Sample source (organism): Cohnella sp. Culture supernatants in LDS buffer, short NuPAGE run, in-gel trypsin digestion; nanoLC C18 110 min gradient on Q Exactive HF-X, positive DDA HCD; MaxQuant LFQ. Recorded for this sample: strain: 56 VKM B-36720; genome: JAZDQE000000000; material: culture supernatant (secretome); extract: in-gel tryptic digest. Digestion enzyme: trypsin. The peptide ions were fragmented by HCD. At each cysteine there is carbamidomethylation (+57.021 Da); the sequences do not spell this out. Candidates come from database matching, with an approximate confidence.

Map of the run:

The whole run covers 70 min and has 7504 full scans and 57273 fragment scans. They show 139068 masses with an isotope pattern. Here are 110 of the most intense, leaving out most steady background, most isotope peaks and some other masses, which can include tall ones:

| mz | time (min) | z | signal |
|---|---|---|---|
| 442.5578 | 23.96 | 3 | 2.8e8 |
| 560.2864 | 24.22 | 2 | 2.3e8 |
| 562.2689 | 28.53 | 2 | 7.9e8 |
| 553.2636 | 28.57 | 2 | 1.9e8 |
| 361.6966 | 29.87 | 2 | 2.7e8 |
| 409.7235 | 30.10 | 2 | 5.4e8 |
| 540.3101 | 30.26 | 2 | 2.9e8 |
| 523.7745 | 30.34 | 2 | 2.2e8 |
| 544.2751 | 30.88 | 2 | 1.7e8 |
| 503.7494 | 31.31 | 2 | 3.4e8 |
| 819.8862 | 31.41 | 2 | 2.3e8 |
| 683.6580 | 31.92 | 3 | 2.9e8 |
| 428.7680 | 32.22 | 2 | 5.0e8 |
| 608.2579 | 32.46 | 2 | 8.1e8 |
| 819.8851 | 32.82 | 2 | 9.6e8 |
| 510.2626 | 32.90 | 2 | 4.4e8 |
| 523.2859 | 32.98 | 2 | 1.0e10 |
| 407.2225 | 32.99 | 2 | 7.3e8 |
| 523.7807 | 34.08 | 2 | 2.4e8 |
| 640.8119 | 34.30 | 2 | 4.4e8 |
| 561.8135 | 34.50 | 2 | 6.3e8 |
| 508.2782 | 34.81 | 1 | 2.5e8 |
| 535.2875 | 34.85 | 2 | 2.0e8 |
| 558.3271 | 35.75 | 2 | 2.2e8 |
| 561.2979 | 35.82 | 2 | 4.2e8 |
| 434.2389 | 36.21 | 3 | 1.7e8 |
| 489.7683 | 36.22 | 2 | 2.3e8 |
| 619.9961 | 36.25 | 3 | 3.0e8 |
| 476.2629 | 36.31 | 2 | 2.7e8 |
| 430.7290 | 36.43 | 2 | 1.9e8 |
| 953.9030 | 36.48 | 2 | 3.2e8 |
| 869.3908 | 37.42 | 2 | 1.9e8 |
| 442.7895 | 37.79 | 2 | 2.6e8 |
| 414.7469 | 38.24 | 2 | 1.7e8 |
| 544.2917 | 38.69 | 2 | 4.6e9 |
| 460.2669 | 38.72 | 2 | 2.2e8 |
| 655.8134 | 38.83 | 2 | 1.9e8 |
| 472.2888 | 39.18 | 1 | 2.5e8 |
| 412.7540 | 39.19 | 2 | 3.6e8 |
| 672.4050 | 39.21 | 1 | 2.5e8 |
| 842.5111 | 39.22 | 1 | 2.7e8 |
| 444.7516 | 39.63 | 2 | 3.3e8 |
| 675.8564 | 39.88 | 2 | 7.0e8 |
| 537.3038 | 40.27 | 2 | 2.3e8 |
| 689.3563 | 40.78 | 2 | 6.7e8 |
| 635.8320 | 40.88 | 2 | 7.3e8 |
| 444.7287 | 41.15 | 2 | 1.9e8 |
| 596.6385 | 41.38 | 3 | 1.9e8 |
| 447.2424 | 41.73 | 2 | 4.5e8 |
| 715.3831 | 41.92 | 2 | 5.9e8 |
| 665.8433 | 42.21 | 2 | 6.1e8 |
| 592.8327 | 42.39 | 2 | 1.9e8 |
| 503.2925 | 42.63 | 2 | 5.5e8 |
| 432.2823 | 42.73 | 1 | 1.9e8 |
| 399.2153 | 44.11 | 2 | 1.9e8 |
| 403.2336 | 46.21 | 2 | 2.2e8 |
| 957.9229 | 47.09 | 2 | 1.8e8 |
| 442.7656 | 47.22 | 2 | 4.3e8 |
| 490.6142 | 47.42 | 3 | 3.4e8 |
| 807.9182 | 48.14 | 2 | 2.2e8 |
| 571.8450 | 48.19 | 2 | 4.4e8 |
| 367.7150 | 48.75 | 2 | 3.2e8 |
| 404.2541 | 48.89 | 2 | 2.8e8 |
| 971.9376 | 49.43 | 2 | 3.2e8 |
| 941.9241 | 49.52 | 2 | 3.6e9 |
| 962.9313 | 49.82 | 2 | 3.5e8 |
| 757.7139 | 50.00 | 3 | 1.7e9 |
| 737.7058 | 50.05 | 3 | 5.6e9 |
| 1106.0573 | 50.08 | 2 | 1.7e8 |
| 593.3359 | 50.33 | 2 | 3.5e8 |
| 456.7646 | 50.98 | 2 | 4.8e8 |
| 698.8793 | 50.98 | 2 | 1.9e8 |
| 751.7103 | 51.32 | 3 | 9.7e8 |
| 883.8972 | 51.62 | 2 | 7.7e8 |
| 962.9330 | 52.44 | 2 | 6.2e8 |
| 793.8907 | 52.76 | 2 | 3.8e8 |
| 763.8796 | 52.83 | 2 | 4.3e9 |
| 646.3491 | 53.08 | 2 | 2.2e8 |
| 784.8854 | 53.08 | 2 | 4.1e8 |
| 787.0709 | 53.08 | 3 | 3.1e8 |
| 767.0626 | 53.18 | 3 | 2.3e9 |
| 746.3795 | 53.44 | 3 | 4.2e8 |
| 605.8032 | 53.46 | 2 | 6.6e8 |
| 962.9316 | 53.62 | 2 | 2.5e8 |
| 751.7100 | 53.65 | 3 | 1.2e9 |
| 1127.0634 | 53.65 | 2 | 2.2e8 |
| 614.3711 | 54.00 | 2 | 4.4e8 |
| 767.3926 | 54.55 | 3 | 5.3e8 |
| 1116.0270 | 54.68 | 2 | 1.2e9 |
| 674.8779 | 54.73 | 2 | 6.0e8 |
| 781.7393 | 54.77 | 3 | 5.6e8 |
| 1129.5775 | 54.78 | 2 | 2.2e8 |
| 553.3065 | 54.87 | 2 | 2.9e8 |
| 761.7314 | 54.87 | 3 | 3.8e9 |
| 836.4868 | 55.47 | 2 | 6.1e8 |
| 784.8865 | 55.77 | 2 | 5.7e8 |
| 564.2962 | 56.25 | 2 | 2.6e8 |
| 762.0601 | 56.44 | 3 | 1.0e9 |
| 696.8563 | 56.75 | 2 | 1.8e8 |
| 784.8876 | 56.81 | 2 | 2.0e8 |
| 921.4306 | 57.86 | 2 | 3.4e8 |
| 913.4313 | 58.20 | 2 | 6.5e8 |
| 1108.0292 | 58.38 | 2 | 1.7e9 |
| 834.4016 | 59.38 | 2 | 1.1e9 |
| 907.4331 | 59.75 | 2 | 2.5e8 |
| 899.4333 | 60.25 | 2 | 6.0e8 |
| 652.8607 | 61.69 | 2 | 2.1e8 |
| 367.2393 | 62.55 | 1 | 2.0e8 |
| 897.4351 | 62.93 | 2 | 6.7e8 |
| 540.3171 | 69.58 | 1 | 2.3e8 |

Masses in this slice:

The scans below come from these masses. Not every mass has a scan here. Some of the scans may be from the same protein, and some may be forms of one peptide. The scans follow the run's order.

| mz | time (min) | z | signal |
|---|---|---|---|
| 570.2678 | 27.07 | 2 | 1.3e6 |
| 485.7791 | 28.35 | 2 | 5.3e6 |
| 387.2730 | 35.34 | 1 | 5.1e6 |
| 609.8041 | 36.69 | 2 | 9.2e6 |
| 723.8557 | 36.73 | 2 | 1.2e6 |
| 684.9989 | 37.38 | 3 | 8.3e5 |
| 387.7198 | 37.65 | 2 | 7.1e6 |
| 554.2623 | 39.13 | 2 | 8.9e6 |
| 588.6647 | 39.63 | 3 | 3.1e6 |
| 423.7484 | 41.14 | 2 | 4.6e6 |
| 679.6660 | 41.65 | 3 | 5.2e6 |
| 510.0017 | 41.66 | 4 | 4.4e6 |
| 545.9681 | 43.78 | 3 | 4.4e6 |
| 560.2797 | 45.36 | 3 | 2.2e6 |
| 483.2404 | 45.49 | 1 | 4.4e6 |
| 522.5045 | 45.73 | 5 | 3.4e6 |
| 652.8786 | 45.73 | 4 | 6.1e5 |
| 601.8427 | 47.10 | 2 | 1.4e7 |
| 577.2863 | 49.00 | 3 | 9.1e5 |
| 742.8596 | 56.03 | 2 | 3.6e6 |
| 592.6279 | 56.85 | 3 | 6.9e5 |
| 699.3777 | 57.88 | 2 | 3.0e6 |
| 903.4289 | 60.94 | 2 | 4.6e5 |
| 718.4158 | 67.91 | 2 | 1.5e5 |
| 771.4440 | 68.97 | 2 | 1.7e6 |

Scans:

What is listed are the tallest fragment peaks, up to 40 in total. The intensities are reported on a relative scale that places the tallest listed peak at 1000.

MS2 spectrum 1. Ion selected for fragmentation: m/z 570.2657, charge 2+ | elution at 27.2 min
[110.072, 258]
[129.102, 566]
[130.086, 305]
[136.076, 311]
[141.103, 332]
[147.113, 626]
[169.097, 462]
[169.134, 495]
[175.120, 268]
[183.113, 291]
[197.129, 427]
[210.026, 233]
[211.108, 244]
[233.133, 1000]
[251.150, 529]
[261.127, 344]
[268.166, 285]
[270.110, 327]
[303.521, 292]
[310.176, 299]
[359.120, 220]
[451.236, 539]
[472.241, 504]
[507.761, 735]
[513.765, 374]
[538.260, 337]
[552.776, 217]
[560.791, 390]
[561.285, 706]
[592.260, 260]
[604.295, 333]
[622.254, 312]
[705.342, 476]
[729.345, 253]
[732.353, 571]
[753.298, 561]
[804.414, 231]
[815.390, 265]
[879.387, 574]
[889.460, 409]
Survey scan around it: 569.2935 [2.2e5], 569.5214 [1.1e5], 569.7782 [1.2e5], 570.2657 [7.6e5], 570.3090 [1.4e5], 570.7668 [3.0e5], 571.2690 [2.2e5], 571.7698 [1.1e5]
Explained peaks: 147.113 y(1) +K | 604.295 y(6) | 732.353 y(8) +GA | 879.387 y(9) +M(+15.99) | 261.127 b(2) +M(+15.99)L | 129.102 y(1)-H2O | 130.086 y(1)-NH3 | 815.390 y(9)-CH4SO | 197.129 b(2)-CH4SO | 233.133 a(2) | 538.260 precursor-CH4SO++ | 359.120 AGDD internal
Peptide: M(+15.99)LM(+15.99)GAGDDAVK, probability 0.90
Protein: a variant or close relative of acetate--CoA ligase (acsA, A0ABT6TID4, Cohnella hashimotonis)

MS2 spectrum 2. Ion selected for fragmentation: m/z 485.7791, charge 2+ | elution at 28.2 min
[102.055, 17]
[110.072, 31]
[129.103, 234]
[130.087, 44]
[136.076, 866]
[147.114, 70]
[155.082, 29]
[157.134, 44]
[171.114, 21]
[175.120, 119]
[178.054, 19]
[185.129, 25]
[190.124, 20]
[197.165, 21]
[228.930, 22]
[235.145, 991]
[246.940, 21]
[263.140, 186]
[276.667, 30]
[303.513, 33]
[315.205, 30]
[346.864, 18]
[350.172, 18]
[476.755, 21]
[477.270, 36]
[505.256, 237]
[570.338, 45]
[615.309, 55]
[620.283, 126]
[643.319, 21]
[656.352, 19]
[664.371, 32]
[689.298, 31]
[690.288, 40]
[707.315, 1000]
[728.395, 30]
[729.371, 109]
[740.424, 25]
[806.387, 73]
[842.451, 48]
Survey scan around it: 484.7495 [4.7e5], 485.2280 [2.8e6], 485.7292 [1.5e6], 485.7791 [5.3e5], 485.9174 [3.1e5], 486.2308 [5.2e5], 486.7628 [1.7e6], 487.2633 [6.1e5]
Explained peaks: 147.114 y(1) +K | 315.205 y(3) +PA | 729.371 y(6) +WNN | 842.451 y(7) +I | 656.352 b(5) | 129.103 y(1)-H2O | 130.087 y(1)-NH3 | 477.270 precursor-NH3++
Peptide: KIWNNPAK, probability 0.90
Protein: acetate--CoA ligase (acsA, A0ABT6TID4, Cohnella hashimotonis)

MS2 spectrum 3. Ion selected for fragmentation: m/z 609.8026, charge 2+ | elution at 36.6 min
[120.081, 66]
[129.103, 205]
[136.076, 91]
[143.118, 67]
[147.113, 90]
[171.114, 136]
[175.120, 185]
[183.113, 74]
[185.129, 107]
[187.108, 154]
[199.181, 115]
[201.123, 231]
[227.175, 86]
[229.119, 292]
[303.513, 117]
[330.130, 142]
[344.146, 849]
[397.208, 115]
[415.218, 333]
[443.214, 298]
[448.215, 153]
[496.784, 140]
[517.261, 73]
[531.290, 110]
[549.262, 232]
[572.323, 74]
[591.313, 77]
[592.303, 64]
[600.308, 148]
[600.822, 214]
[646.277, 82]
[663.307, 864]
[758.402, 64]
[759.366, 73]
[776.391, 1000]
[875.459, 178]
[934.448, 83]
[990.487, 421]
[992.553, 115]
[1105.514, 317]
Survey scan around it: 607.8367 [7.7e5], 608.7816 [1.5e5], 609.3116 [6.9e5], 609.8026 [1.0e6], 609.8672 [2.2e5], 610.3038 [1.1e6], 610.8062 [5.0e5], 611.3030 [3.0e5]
Explained peaks: 175.120 y(1) +R | 448.215 y(4) +SGE | 549.262 y(5) +T | 663.307 y(6) +N | 776.391 y(7) +I | 875.459 y(8) +V | 990.487 y(9) +D | 1105.514 y(10) +D | 229.119 b(2) +ID | 344.146 b(3) +D | 443.214 b(4) +V | 646.277 y(6)-NH3 | 759.366 y(7)-NH3 | 201.123 a(2) | 415.218 a(4) | 330.130 DDV internal
Peptide: IDDVINTSGER, probability 0.99
Protein: acetate--CoA ligase (acsA, A0ABT6TID4, Cohnella hashimotonis)

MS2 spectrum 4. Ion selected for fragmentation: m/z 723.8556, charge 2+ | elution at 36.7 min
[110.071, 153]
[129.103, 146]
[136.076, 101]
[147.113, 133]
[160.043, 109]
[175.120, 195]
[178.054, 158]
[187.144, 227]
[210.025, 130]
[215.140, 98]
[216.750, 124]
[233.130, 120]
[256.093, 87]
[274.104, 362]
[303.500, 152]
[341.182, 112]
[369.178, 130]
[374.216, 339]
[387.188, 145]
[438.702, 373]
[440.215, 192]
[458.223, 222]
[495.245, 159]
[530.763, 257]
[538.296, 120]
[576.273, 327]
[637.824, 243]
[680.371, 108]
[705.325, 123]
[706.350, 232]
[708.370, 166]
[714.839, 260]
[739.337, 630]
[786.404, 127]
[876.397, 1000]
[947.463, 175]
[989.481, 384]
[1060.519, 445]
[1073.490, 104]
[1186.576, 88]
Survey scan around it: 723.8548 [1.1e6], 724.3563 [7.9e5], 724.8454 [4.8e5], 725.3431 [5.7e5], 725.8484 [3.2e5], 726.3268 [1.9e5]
Explained peaks: 175.120 y(1) +R | 374.216 y(3) +AQ | 576.273 y(5) +SD | 739.337 y(6) +Y | 876.397 y(7) +H | 438.702 y(7)++ | 989.481 y(8) +L | 495.245 y(8)++ | 1060.519 y(9) +A | 530.763 y(9)++ | 637.824 y(11)++ +TI | 274.104 b(3) +GDT | 387.188 b(4) +I | 458.223 b(5) +A | 708.370 b(7) +LH | 1073.490 b(10) +YSD | 256.093 b(3)-H2O | 369.178 b(4)-H2O | 440.215 b(5)-H2O | 680.371 a(7) | 187.144 TI-CO internal | 215.140 TI internal | 110.071 H immonium | 136.076 Y immonium
Peptide: GDTIALHYSDAQR, probability 0.99
Protein: acetate--CoA ligase (acsA, A0ABT6TID4, Cohnella hashimotonis)

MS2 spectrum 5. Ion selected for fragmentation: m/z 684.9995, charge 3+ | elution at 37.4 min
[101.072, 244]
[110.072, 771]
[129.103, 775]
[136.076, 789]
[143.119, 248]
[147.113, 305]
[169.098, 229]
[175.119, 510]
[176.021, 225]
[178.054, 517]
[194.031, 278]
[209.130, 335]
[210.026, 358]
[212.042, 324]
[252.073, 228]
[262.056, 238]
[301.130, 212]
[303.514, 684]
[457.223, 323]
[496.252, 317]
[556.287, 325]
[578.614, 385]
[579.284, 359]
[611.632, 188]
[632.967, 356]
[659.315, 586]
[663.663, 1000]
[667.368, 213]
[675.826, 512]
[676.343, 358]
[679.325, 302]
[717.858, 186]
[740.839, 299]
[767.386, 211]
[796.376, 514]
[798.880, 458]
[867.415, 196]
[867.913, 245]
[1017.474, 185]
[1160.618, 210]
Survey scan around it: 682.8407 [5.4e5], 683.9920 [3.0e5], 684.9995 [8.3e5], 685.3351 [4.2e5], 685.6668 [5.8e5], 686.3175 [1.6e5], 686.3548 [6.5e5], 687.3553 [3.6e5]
Explained peaks: 175.119 y(1) +R | 496.252 y(4) +YTG | 659.315 y(5) +Y | 796.376 y(6) +H | 798.880 y(13)++ | 867.415 y(14)++ +H | 578.614 y(14)+++ | 632.967 y(15)+++ +Y | 457.223 b(4) | 556.287 b(5) +V | 740.839 y(12)-NH3++ | 129.103 a(2) | 663.663 precursor-CH4SO+++ | 679.325 precursor-NH3+++ | 301.130 YH internal | 101.072 Q immonium | 110.072 H immonium | 136.076 Y immonium | 867.913 y(14)++ isotope
Peptide: GVYHVQNAM(+15.99)IQHYYTGR, probability 0.90
Protein: acetate--CoA ligase (acsA, A0ABT6TID4, Cohnella hashimotonis)

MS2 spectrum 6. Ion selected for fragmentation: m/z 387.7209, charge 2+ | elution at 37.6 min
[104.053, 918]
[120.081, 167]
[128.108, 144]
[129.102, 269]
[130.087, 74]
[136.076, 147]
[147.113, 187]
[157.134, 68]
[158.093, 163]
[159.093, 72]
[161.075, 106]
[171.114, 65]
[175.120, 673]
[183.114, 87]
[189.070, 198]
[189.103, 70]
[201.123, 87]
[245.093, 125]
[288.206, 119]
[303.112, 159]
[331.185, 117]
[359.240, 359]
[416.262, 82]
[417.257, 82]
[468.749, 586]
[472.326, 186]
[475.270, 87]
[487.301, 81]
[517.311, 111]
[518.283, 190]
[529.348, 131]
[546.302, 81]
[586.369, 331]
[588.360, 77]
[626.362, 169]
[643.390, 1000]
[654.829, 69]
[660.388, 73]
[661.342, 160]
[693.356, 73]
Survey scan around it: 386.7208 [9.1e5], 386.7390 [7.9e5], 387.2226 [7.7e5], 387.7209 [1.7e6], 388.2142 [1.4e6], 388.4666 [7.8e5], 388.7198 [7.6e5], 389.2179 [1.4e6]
Explained peaks: 175.120 y(1) +R | 288.206 y(2) +I | 359.240 y(3) +A | 472.326 y(4) +L | 586.369 y(5) +N | 643.390 y(6) +G | 189.070 b(2) +MG | 303.112 b(3) +N | 158.093 y(1)-NH3 | 626.362 y(6)-NH3 | 161.075 a(2) | 104.053 M immonium
Peptide: MGNLAIR, probability 0.99
Protein: acetate--CoA ligase (acsA, A0ABT6TID4, Cohnella hashimotonis)

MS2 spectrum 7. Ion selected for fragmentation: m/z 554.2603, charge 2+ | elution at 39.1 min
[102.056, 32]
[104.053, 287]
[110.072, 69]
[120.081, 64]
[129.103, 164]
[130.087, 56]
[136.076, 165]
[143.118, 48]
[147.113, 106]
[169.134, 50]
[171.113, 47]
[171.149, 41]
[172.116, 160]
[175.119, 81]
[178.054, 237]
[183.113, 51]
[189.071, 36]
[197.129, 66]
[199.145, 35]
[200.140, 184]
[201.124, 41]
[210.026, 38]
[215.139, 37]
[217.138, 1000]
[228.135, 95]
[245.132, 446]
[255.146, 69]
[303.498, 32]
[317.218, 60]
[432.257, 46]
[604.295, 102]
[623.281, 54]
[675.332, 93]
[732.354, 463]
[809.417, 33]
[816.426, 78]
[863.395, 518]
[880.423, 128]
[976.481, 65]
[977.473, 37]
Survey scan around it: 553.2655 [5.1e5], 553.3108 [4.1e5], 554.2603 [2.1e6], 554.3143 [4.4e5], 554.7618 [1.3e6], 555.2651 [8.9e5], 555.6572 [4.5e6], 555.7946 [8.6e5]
Compared with scan 1, this peptide measures about 32.01 Da lighter. Shared peaks include scan 1's y(1), y(6) and y(8).
Explained peaks: 147.113 y(1) +K | 317.218 y(3) +AV | 604.295 y(6) +GDD | 675.332 y(7) +A | 732.354 y(8) +G | 863.395 y(9) +M | 976.481 y(10) +L | 245.132 b(2) +ML | 129.103 y(1)-H2O | 130.087 y(1)-NH3 | 217.138 a(2) | 143.118 AV-CO internal | 171.113 AV internal | 189.071 MG internal | 104.053 M immonium
Peptide: MLMGAGDDAVK, probability 0.90
Protein: a variant or close relative of acetate--CoA ligase (acsA, A0ABT6TID4, Cohnella hashimotonis)

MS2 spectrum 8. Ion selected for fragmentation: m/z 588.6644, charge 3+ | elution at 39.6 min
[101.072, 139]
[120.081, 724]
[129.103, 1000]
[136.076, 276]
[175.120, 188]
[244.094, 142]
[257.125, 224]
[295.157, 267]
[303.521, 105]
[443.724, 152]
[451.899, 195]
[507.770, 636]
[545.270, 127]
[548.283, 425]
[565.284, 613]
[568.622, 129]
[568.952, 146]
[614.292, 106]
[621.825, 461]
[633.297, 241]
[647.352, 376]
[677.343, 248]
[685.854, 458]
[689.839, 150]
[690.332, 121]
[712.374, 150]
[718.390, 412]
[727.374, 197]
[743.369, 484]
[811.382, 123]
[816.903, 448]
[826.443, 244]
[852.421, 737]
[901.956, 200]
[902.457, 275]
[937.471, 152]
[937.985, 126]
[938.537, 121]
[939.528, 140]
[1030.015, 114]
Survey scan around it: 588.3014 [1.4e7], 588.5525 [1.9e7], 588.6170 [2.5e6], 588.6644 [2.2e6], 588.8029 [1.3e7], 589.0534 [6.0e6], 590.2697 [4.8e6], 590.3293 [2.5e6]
Explained peaks: 712.374 y(6) | 938.537 y(8) +LI | 614.292 b(5) | 727.374 b(6) +L | 826.443 b(7) +V | 939.528 b(8) +L | 129.103 y(1)-H2O
Peptide: NRVDELVLIDANHKK, probability 0.90
Protein: L-lactate dehydrogenase (ldh, A0ABT6TG37, Cohnella hashimotonis)

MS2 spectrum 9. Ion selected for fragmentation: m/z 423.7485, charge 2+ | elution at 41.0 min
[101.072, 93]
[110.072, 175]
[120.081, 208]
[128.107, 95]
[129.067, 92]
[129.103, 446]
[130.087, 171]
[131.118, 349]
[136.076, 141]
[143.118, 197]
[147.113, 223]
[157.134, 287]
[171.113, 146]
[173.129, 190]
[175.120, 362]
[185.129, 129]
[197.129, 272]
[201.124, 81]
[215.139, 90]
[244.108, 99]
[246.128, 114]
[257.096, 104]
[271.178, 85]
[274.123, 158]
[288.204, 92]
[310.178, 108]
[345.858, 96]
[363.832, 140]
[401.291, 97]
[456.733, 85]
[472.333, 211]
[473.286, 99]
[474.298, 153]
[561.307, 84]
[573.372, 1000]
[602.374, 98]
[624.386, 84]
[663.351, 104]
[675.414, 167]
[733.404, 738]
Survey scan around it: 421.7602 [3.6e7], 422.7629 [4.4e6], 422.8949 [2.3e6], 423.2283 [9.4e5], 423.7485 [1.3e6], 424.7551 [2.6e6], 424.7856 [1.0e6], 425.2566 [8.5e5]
Explained peaks: 175.120 y(1) +R | 288.204 y(2) +L | 401.291 y(3) +I | 573.372 y(5) +TA | 733.404 y(6) +C | 274.123 b(2) +IC | 271.178 y(2)-NH3 | 246.128 a(2)
Peptide: ICTAILR, probability 0.99
Protein: L-lactate dehydrogenase (ldh, A0ABT6TG37, Cohnella hashimotonis)

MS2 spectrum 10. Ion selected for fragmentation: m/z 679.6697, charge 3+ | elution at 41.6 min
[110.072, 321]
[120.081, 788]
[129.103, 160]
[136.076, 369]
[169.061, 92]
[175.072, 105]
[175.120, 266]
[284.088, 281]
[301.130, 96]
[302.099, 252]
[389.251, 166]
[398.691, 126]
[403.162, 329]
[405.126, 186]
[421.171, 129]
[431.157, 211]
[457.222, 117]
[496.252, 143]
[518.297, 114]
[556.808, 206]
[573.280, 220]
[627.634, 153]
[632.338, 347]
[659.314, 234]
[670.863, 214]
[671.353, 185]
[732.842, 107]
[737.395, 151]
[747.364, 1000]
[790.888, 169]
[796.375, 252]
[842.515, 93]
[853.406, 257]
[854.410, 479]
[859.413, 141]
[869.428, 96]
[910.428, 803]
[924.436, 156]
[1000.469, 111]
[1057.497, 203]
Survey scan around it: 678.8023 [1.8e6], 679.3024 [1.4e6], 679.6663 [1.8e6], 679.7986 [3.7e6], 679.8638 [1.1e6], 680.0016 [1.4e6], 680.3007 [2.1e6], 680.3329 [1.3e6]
Relative to scan 5, this peptide measures about 15.99 Da lighter. Shared peaks include that scan's b(4), y(1), y(4), y(5) and y(6). Shifted by that mass, divided by the ion's charge: that scan's y(13)++ to 790.888, y(14)++ to 859.413, y(14)+++ to 573.280, y(15)+++ to 627.634.
Explained peaks: 175.120 y(1) +R | 496.252 y(4) +YTG | 659.314 y(5) +Y | 796.375 y(6) +H | 398.691 y(6)++ | 924.436 y(7) +Q | 790.888 y(13)++ | 859.413 y(14)++ +H | 573.280 y(14)+++ | 627.634 y(15)+++ +Y | 457.222 b(4) | 869.428 b(8) | 1000.469 b(9) +M | 732.842 y(12)-NH3++ | 129.103 a(2) | 110.072 H immonium | 136.076 Y immonium
Peptide: GVYHVQNAMIQHYYTGR, probability 0.99
Protein: acetate--CoA ligase (acsA, A0ABT6TID4, Cohnella hashimotonis)

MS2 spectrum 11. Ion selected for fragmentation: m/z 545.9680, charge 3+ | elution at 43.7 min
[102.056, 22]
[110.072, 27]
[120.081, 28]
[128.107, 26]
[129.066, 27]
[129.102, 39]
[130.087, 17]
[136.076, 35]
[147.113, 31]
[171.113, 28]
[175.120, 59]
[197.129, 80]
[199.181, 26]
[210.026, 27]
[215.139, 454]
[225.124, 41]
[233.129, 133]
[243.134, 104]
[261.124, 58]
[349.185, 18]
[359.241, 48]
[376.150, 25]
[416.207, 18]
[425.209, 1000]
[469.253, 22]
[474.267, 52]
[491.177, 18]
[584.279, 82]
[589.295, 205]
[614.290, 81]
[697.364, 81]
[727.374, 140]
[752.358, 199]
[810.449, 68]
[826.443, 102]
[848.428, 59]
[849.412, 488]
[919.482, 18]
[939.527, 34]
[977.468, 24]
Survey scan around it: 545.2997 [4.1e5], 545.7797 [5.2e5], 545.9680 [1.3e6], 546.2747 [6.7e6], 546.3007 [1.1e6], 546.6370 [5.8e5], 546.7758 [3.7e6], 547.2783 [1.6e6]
Against scan 8, the neutral mass is about 128.09 Da lighter. The peaks in common include scan 8's b(5), b(6), b(7) and b(8). Shifted by that mass: that scan's y(6) to 584.279 (y(5) here), y(8) to 810.449 (y(7) here).
Explained peaks: 147.113 y(1) +K | 469.253 y(4) +ANH | 584.279 y(5) +D | 697.364 y(6) +I | 349.185 y(6)++ | 810.449 y(7) +L | 614.290 b(5) | 727.374 b(6) +L | 826.443 b(7) +V | 939.527 b(8) +L | 129.102 y(1)-H2O | 130.087 y(1)-NH3 | 102.056 E immonium | 110.072 H immonium
Peptide: NRVDELVLIDANHK, probability 0.99
Protein: L-lactate dehydrogenase (ldh, A0ABT6TG37, Cohnella hashimotonis)

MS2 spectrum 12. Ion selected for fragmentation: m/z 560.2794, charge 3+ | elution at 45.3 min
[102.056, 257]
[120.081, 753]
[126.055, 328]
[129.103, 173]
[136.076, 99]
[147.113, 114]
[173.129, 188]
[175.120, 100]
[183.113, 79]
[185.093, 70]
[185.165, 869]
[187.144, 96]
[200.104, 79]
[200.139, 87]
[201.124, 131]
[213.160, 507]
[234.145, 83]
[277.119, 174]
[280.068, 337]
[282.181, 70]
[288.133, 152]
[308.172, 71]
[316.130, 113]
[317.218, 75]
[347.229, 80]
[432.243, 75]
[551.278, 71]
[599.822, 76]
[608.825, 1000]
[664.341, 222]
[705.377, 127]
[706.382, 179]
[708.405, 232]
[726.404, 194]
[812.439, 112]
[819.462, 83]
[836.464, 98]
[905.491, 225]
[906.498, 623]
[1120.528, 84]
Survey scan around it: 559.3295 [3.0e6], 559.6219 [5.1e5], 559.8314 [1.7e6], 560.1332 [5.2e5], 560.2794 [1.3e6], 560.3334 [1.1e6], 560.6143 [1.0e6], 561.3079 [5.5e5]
Explained peaks: 147.113 y(1) +K | 234.145 y(2) +S | 347.229 y(3) +I | 608.825 y(11)++ | 129.103 y(1)-H2O | 599.822 y(11)-H2O++ | 664.341 y(12)-H2O++ | 316.130 b(3)-H2O | 102.056 a(1) | 120.081 F immonium
Peptide: EGFEPSEELKADISK, probability 0.90
Protein: acetate--CoA ligase (acsA, A0ABT6TID4, Cohnella hashimotonis)

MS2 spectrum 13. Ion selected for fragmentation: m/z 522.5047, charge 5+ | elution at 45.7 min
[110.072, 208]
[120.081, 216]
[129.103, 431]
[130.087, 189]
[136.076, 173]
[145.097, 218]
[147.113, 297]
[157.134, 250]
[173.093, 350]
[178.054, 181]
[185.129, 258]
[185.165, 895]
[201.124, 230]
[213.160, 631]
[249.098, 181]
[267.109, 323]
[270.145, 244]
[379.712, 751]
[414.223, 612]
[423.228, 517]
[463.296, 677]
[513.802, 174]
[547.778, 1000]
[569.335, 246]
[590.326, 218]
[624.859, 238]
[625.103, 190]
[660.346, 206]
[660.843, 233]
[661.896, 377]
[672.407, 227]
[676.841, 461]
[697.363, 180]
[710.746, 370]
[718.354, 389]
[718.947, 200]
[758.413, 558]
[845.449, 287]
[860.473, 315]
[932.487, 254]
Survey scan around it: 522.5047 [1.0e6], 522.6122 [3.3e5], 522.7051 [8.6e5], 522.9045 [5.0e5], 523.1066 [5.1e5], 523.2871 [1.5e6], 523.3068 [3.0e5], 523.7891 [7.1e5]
Explained peaks: 147.113 y(1) +K | 463.296 y(8)++ | 569.335 y(10)++ +PD | 661.896 y(12)++ +GK | 710.746 y(21)+++ | 213.160 b(2) +LV | 129.103 y(1)-H2O | 130.087 y(1)-NH3 | 185.165 a(2) | 423.228 PDPL internal | 110.072 H immonium
Peptide: LVEHPAVAEAGVIGKPDPLRGEIIK, probability 0.90
Protein: acetate--CoA ligase (acsA, A0ABT6TID4, Cohnella hashimotonis)
Probable co-eluting peptide: LSSPATLNSR [z=2] - 201.124 b(2) | 590.326 y(5) | 758.413 y(7) | 845.449 y(8) | 932.487 y(9)

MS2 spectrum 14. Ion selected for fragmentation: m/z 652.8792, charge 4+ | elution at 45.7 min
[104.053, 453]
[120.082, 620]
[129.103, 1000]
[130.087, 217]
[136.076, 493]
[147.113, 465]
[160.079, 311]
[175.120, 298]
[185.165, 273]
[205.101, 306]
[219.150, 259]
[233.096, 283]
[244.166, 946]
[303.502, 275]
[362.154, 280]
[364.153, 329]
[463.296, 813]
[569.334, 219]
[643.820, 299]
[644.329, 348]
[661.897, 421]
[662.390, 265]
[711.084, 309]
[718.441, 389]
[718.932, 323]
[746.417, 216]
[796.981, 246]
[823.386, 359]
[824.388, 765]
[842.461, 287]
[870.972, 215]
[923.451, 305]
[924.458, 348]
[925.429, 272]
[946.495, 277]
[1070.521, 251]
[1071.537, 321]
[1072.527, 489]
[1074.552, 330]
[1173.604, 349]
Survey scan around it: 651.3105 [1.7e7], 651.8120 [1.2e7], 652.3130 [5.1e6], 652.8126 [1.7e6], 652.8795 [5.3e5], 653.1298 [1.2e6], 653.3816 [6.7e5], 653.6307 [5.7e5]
The same neutral mass as scan 13, in a different charge state and at about the same time. The peaks in common include that scan's y(1), y(8)++, y(10)++ and y(12)++.
Explained peaks: 147.113 y(1) +K | 463.296 y(8)++ | 569.334 y(10)++ +PD | 661.897 y(12)++ +GK | 718.441 y(13)++ +I | 746.417 b(7) | 946.495 b(9) +AE | 1074.552 b(11) +AG | 1173.604 b(12) +V | 842.461 b(17)++ | 129.103 y(1)-H2O | 130.087 y(1)-NH3 | 185.165 a(2)
Peptide: LVEHPAVAEAGVIGKPDPLRGEIIK, probability 0.90
Protein: acetate--CoA ligase (acsA, A0ABT6TID4, Cohnella hashimotonis)

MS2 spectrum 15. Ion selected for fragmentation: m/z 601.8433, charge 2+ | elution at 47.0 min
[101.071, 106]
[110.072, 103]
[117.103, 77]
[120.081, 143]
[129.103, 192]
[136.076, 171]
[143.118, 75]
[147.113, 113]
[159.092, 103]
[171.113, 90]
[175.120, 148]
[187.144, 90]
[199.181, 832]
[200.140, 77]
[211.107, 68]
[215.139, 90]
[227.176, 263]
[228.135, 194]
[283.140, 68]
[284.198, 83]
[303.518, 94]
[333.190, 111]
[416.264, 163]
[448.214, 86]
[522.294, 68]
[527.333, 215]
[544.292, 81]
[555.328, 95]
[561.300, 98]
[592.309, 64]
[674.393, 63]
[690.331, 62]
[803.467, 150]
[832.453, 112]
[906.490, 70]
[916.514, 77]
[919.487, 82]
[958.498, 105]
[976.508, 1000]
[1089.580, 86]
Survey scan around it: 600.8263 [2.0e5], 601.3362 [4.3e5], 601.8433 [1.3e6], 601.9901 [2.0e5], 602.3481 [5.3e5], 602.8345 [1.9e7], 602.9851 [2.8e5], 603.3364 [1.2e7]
Explained peaks: 175.120 y(1) +R | 333.190 y(3) +SA | 448.214 y(4) +D | 561.300 y(5) +L | 674.393 y(6) +L | 832.453 y(8) +GT | 919.487 y(9) +S | 976.508 y(10) +G | 1089.580 y(11) +I | 227.176 b(2) +II | 284.198 b(3) +G | 958.498 y(10)-H2O | 199.181 a(2) | 143.118 IG-CO internal | 171.113 IG internal | 187.144 TL-CO internal | 215.139 TL internal
Peptide: IIGSGTLLDSAR, probability 0.99
Protein: L-lactate dehydrogenase (ldh, A0ABT6TG37, Cohnella hashimotonis)

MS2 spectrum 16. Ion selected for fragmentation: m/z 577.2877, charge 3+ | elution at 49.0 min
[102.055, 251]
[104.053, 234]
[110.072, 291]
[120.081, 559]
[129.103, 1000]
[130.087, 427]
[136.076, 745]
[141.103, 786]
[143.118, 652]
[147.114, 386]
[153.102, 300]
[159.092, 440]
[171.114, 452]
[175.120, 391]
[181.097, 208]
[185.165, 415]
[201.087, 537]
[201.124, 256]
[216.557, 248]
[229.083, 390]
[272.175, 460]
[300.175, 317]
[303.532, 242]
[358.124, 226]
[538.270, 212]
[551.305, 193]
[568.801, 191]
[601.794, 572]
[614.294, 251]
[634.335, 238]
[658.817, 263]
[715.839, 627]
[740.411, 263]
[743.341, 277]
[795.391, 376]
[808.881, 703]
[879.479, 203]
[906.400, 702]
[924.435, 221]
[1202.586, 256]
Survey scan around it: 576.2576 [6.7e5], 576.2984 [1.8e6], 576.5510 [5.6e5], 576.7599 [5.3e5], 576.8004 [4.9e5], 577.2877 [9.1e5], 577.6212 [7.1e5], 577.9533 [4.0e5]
Explained peaks: 175.120 y(1) +R | 614.294 y(4) +EYF | 743.341 y(5) +E | 906.400 y(6) +Y | 1202.586 y(9) +PAK | 601.794 y(9)++ | 658.817 y(10)++ +N | 715.839 y(11)++ +N | 808.881 y(12)++ +W | 300.175 b(2) +IW | 272.175 a(2) | 102.055 E immonium | 120.081 F immonium | 136.076 Y immonium | 159.092 W immonium
Peptide: IWNNPAKYEEYFR, probability 0.99
Protein: acetate--CoA ligase (acsA, A0ABT6TID4, Cohnella hashimotonis)

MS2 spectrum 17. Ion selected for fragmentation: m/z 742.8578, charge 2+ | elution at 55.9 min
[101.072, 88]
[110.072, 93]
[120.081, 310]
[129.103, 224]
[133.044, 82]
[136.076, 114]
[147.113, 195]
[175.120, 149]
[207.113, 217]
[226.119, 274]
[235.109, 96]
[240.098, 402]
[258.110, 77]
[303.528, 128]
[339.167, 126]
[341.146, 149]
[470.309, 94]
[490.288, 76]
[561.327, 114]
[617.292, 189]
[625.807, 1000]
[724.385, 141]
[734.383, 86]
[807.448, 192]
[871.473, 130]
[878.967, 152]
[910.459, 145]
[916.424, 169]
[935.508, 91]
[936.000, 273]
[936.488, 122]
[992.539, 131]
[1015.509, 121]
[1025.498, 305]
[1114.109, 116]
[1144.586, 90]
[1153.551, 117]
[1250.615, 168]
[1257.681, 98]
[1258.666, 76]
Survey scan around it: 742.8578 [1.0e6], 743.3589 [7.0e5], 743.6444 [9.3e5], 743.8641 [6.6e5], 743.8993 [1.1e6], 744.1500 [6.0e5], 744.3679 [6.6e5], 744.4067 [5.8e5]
Explained peaks: 147.113 y(1) +K | 490.288 y(4) +TLE | 561.327 y(5) +A | 724.385 y(6) +Y | 910.459 y(7) +W | 1025.498 y(8) +D | 1153.551 y(9) +Q | 1250.615 y(10) +P | 625.807 y(10)++ | 235.109 b(2) +FS | 129.103 y(1)-H2O | 617.292 y(10)-NH3++ | 207.113 a(2) | 226.119 PQ internal | 341.146 PQD internal | 101.072 Q immonium | 120.081 F immonium | 136.076 Y immonium
Peptide: FSPQDWYATLEK, probability 0.99
Protein: acetate--CoA ligase (acsA, A0ABT6TID4, Cohnella hashimotonis)

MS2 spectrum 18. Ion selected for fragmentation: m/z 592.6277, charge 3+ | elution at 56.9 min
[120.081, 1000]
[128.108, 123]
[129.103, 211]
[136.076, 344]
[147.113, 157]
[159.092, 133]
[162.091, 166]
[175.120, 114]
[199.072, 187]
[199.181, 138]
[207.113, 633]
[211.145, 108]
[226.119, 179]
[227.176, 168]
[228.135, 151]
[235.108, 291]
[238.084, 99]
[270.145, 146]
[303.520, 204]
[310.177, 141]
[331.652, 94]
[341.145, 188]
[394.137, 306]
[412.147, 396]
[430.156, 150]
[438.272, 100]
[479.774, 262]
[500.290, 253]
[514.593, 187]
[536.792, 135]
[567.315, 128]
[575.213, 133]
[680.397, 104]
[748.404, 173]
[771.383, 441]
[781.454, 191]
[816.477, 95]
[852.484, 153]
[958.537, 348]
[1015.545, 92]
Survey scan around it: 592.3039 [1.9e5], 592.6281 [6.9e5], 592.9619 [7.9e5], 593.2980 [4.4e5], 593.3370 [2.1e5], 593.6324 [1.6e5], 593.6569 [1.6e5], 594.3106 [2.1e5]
Against scan 17, this peptide measures about 291.16 Da heavier. Shared peaks include scan 17's b(2) and y(1). Moved by the same mass, divided by the ion's charge: scan 17's y(4) to 781.454 (y(6) here), y(5) to 852.484 (y(7) here), y(6) to 1015.545 (y(8) here), y(10)++ to 771.383 (y(12)++ here).
Explained peaks: 147.113 y(1) +K | 310.177 y(2) +Y | 438.272 y(3) +K | 567.315 y(4) +E | 680.397 y(5) +L | 781.454 y(6) +T | 852.484 y(7) +A | 1015.545 y(8) +Y | 771.383 y(12)++ | 514.593 y(12)+++ | 235.108 b(2) +FS | 129.103 y(1)-H2O | 207.113 a(2) | 226.119 PQ internal | 341.145 PQD internal | 120.081 F immonium | 136.076 Y immonium | 159.092 W immonium
Peptide: FSPQDWYATLEKYK, probability 0.99
Protein: acetate--CoA ligase (acsA, A0ABT6TID4, Cohnella hashimotonis)

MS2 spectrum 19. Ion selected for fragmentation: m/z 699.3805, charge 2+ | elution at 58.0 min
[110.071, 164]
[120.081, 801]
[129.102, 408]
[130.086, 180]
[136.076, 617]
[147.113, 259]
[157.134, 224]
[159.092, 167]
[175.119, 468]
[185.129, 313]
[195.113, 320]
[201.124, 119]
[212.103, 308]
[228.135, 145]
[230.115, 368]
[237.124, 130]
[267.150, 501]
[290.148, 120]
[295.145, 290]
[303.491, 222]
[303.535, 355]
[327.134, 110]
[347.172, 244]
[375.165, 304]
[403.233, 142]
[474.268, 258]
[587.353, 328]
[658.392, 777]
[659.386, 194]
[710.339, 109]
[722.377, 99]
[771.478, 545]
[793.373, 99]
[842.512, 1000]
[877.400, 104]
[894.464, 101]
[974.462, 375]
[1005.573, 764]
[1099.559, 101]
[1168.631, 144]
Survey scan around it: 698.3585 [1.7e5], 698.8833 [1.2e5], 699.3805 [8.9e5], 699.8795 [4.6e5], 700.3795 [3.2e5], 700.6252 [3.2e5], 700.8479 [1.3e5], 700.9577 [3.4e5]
Explained peaks: 175.119 y(1) +R | 290.148 y(2) +D | 403.233 y(3) +L | 474.268 y(4) +A | 587.353 y(5) +L | 658.392 y(6) +A | 771.478 y(7) +I | 842.512 y(8) +A | 1005.573 y(9) +Y | 1168.631 y(10) +Y | 230.115 b(3) +GAT | 212.103 b(3)-H2O | 375.165 b(4)-H2O | 157.134 AI-CO internal | 185.129 AI internal | 327.134 YY internal | 136.076 Y immonium
Peptide: GATYYAIALALDR, probability 0.99
Protein: L-lactate dehydrogenase (ldh, A0ABT6TG37, Cohnella hashimotonis)

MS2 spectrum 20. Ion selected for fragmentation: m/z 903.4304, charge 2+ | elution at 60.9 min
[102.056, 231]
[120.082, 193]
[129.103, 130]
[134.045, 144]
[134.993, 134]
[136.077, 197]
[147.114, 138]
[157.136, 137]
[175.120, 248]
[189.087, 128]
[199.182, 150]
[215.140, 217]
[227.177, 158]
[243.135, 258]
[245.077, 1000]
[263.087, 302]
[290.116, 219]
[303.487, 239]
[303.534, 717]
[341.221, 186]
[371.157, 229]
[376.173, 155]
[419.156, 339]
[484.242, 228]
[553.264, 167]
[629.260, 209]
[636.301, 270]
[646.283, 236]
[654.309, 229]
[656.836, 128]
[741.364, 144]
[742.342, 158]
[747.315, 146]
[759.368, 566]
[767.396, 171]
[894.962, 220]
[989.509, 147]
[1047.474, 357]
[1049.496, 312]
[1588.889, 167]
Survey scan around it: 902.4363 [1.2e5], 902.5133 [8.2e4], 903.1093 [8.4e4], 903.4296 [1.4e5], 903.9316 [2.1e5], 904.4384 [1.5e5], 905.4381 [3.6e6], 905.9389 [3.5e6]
Explained peaks: 134.045 y(1) +D | 263.087 y(2) +E | 376.173 y(3) +I | 1047.474 y(10) | 290.116 b(2) +AW(+31.99) | 419.156 b(3) +E | 646.283 b(5) +LN | 759.368 b(6) +L | 245.077 y(2)-H2O | 629.260 b(5)-NH3 | 741.364 b(6)-H2O | 742.342 b(6)-NH3 | 341.221 LNL internal | 371.157 PTGD internal | 484.242 PTGDL internal | 102.056 E immonium
Peptide: AW(+31.99)ELNLPTGDLSTIED, probability 0.40 or none of these, probability 0.60
Protein: acetate--CoA ligase (acsA, A0ABT6TID4, Cohnella hashimotonis), if the peptide is right

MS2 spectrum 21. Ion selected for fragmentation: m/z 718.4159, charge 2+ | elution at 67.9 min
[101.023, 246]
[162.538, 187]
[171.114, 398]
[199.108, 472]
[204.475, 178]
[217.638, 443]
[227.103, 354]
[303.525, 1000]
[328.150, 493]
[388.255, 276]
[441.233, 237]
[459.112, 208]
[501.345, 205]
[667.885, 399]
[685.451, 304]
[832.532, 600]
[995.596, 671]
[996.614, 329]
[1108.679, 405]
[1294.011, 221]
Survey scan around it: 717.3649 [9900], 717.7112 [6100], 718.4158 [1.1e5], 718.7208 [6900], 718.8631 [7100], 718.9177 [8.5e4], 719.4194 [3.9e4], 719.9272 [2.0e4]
Explained peaks: 388.255 y(4) | 501.345 y(5) +L | 685.451 y(7) +AL | 832.532 y(8) +F | 995.596 y(9) +Y | 1108.679 y(10) +L | 667.885 y(12)++ +PE | 199.108 b(2) +TP | 328.150 b(3) +E | 441.233 b(4) +L | 171.114 a(2) | 227.103 PE internal
Peptide: TPELYFALLGALK, probability 0.99
Protein: acetate--CoA ligase (acsA, A0ABT6TID4, Cohnella hashimotonis)

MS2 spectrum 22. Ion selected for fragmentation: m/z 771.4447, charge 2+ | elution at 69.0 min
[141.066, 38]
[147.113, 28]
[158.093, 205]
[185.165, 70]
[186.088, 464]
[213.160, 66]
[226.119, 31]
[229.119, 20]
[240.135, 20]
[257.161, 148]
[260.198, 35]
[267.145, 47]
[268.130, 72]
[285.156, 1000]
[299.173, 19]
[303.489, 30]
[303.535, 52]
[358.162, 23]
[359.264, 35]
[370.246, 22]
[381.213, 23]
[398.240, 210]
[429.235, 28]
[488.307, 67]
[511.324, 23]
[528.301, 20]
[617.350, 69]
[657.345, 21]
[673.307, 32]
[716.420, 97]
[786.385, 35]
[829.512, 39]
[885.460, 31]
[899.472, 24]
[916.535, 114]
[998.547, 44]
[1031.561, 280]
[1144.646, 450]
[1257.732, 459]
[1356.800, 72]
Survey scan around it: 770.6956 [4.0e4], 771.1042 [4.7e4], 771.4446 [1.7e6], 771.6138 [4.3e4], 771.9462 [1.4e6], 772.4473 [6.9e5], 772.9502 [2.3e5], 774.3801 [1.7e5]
Explained peaks: 147.113 y(1) +K | 260.198 y(2) +L | 359.264 y(3) +V | 488.307 y(4) +E | 617.350 y(5) +E | 716.420 y(6) +V | 916.535 y(8) +SI | 1031.561 y(9) +D | 1144.646 y(10) +I | 1257.732 y(11) +I | 1356.800 y(12) +V | 186.088 b(2) +NA | 285.156 b(3) +V | 398.240 b(4) +I | 511.324 b(5) +I | 267.145 b(3)-H2O | 268.130 b(3)-NH3 | 381.213 b(4)-NH3 | 158.093 a(2) | 257.161 a(3) | 370.246 a(4) | 185.165 VI-CO internal | 213.160 VI internal | 229.119 ID internal | 358.162 VEE internal | 429.235 IIDS internal
Peptide: NAVIIDSIVEEVLK, probability 0.99
Protein: L-lactate dehydrogenase (ldh, A0ABT6TG37, Cohnella hashimotonis)

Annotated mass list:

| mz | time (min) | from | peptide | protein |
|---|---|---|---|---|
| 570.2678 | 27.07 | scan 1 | M(+15.99)LM(+15.99)GAGDDAVK | a variant or close relative of acsA |
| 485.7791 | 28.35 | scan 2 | KIWNNPAK | acsA |
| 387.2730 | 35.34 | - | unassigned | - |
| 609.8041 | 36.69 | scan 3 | IDDVINTSGER | acsA |
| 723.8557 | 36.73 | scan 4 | GDTIALHYSDAQR | acsA |
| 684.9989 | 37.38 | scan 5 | GVYHVQNAM(+15.99)IQHYYTGR | acsA |
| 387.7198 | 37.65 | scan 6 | MGNLAIR | acsA |
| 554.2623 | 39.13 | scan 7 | MLMGAGDDAVK | a variant or close relative of acsA |
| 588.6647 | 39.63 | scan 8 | NRVDELVLIDANHKK | ldh |
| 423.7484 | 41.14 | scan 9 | ICTAILR | ldh |
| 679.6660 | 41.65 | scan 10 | GVYHVQNAMIQHYYTGR | acsA |
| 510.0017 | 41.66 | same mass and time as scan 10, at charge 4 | GVYHVQNAMIQHYYTGR | acsA |
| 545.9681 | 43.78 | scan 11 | NRVDELVLIDANHK | ldh |
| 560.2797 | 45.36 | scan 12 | EGFEPSEELKADISK | acsA |
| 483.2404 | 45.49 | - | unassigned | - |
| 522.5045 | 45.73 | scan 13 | LVEHPAVAEAGVIGKPDPLRGEIIK | acsA |
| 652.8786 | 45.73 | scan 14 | LVEHPAVAEAGVIGKPDPLRGEIIK | acsA |
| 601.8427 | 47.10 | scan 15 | IIGSGTLLDSAR | ldh |
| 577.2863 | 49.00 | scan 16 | IWNNPAKYEEYFR | acsA |
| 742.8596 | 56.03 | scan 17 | FSPQDWYATLEK | acsA |
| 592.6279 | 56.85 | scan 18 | FSPQDWYATLEKYK | acsA |
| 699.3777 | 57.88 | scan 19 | GATYYAIALALDR | ldh |
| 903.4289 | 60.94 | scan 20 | AW(+31.99)ELNLPTGDLSTIED (only a guess) | acsA, if the peptide is right |
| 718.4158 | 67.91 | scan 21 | TPELYFALLGALK | acsA |
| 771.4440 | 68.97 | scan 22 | NAVIIDSIVEEVLK | ldh |

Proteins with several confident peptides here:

- Scans 1, 2, 3, 4, 5, 6, 7, 10, 12, 13, 14, 16, 17, 18 and 21: 12 peptides of acetate--CoA ligase (acsA, A0ABT6TID4, Cohnella hashimotonis) or of its close relatives. Scan 20 may belong here too.
- Scans 8, 9, 11, 15, 19 and 22: 6 peptides of L-lactate dehydrogenase (ldh, A0ABT6TG37, Cohnella hashimotonis). These scans cover residues 26-40, 95-108, 140-151 and 219-238 of its 304 residues.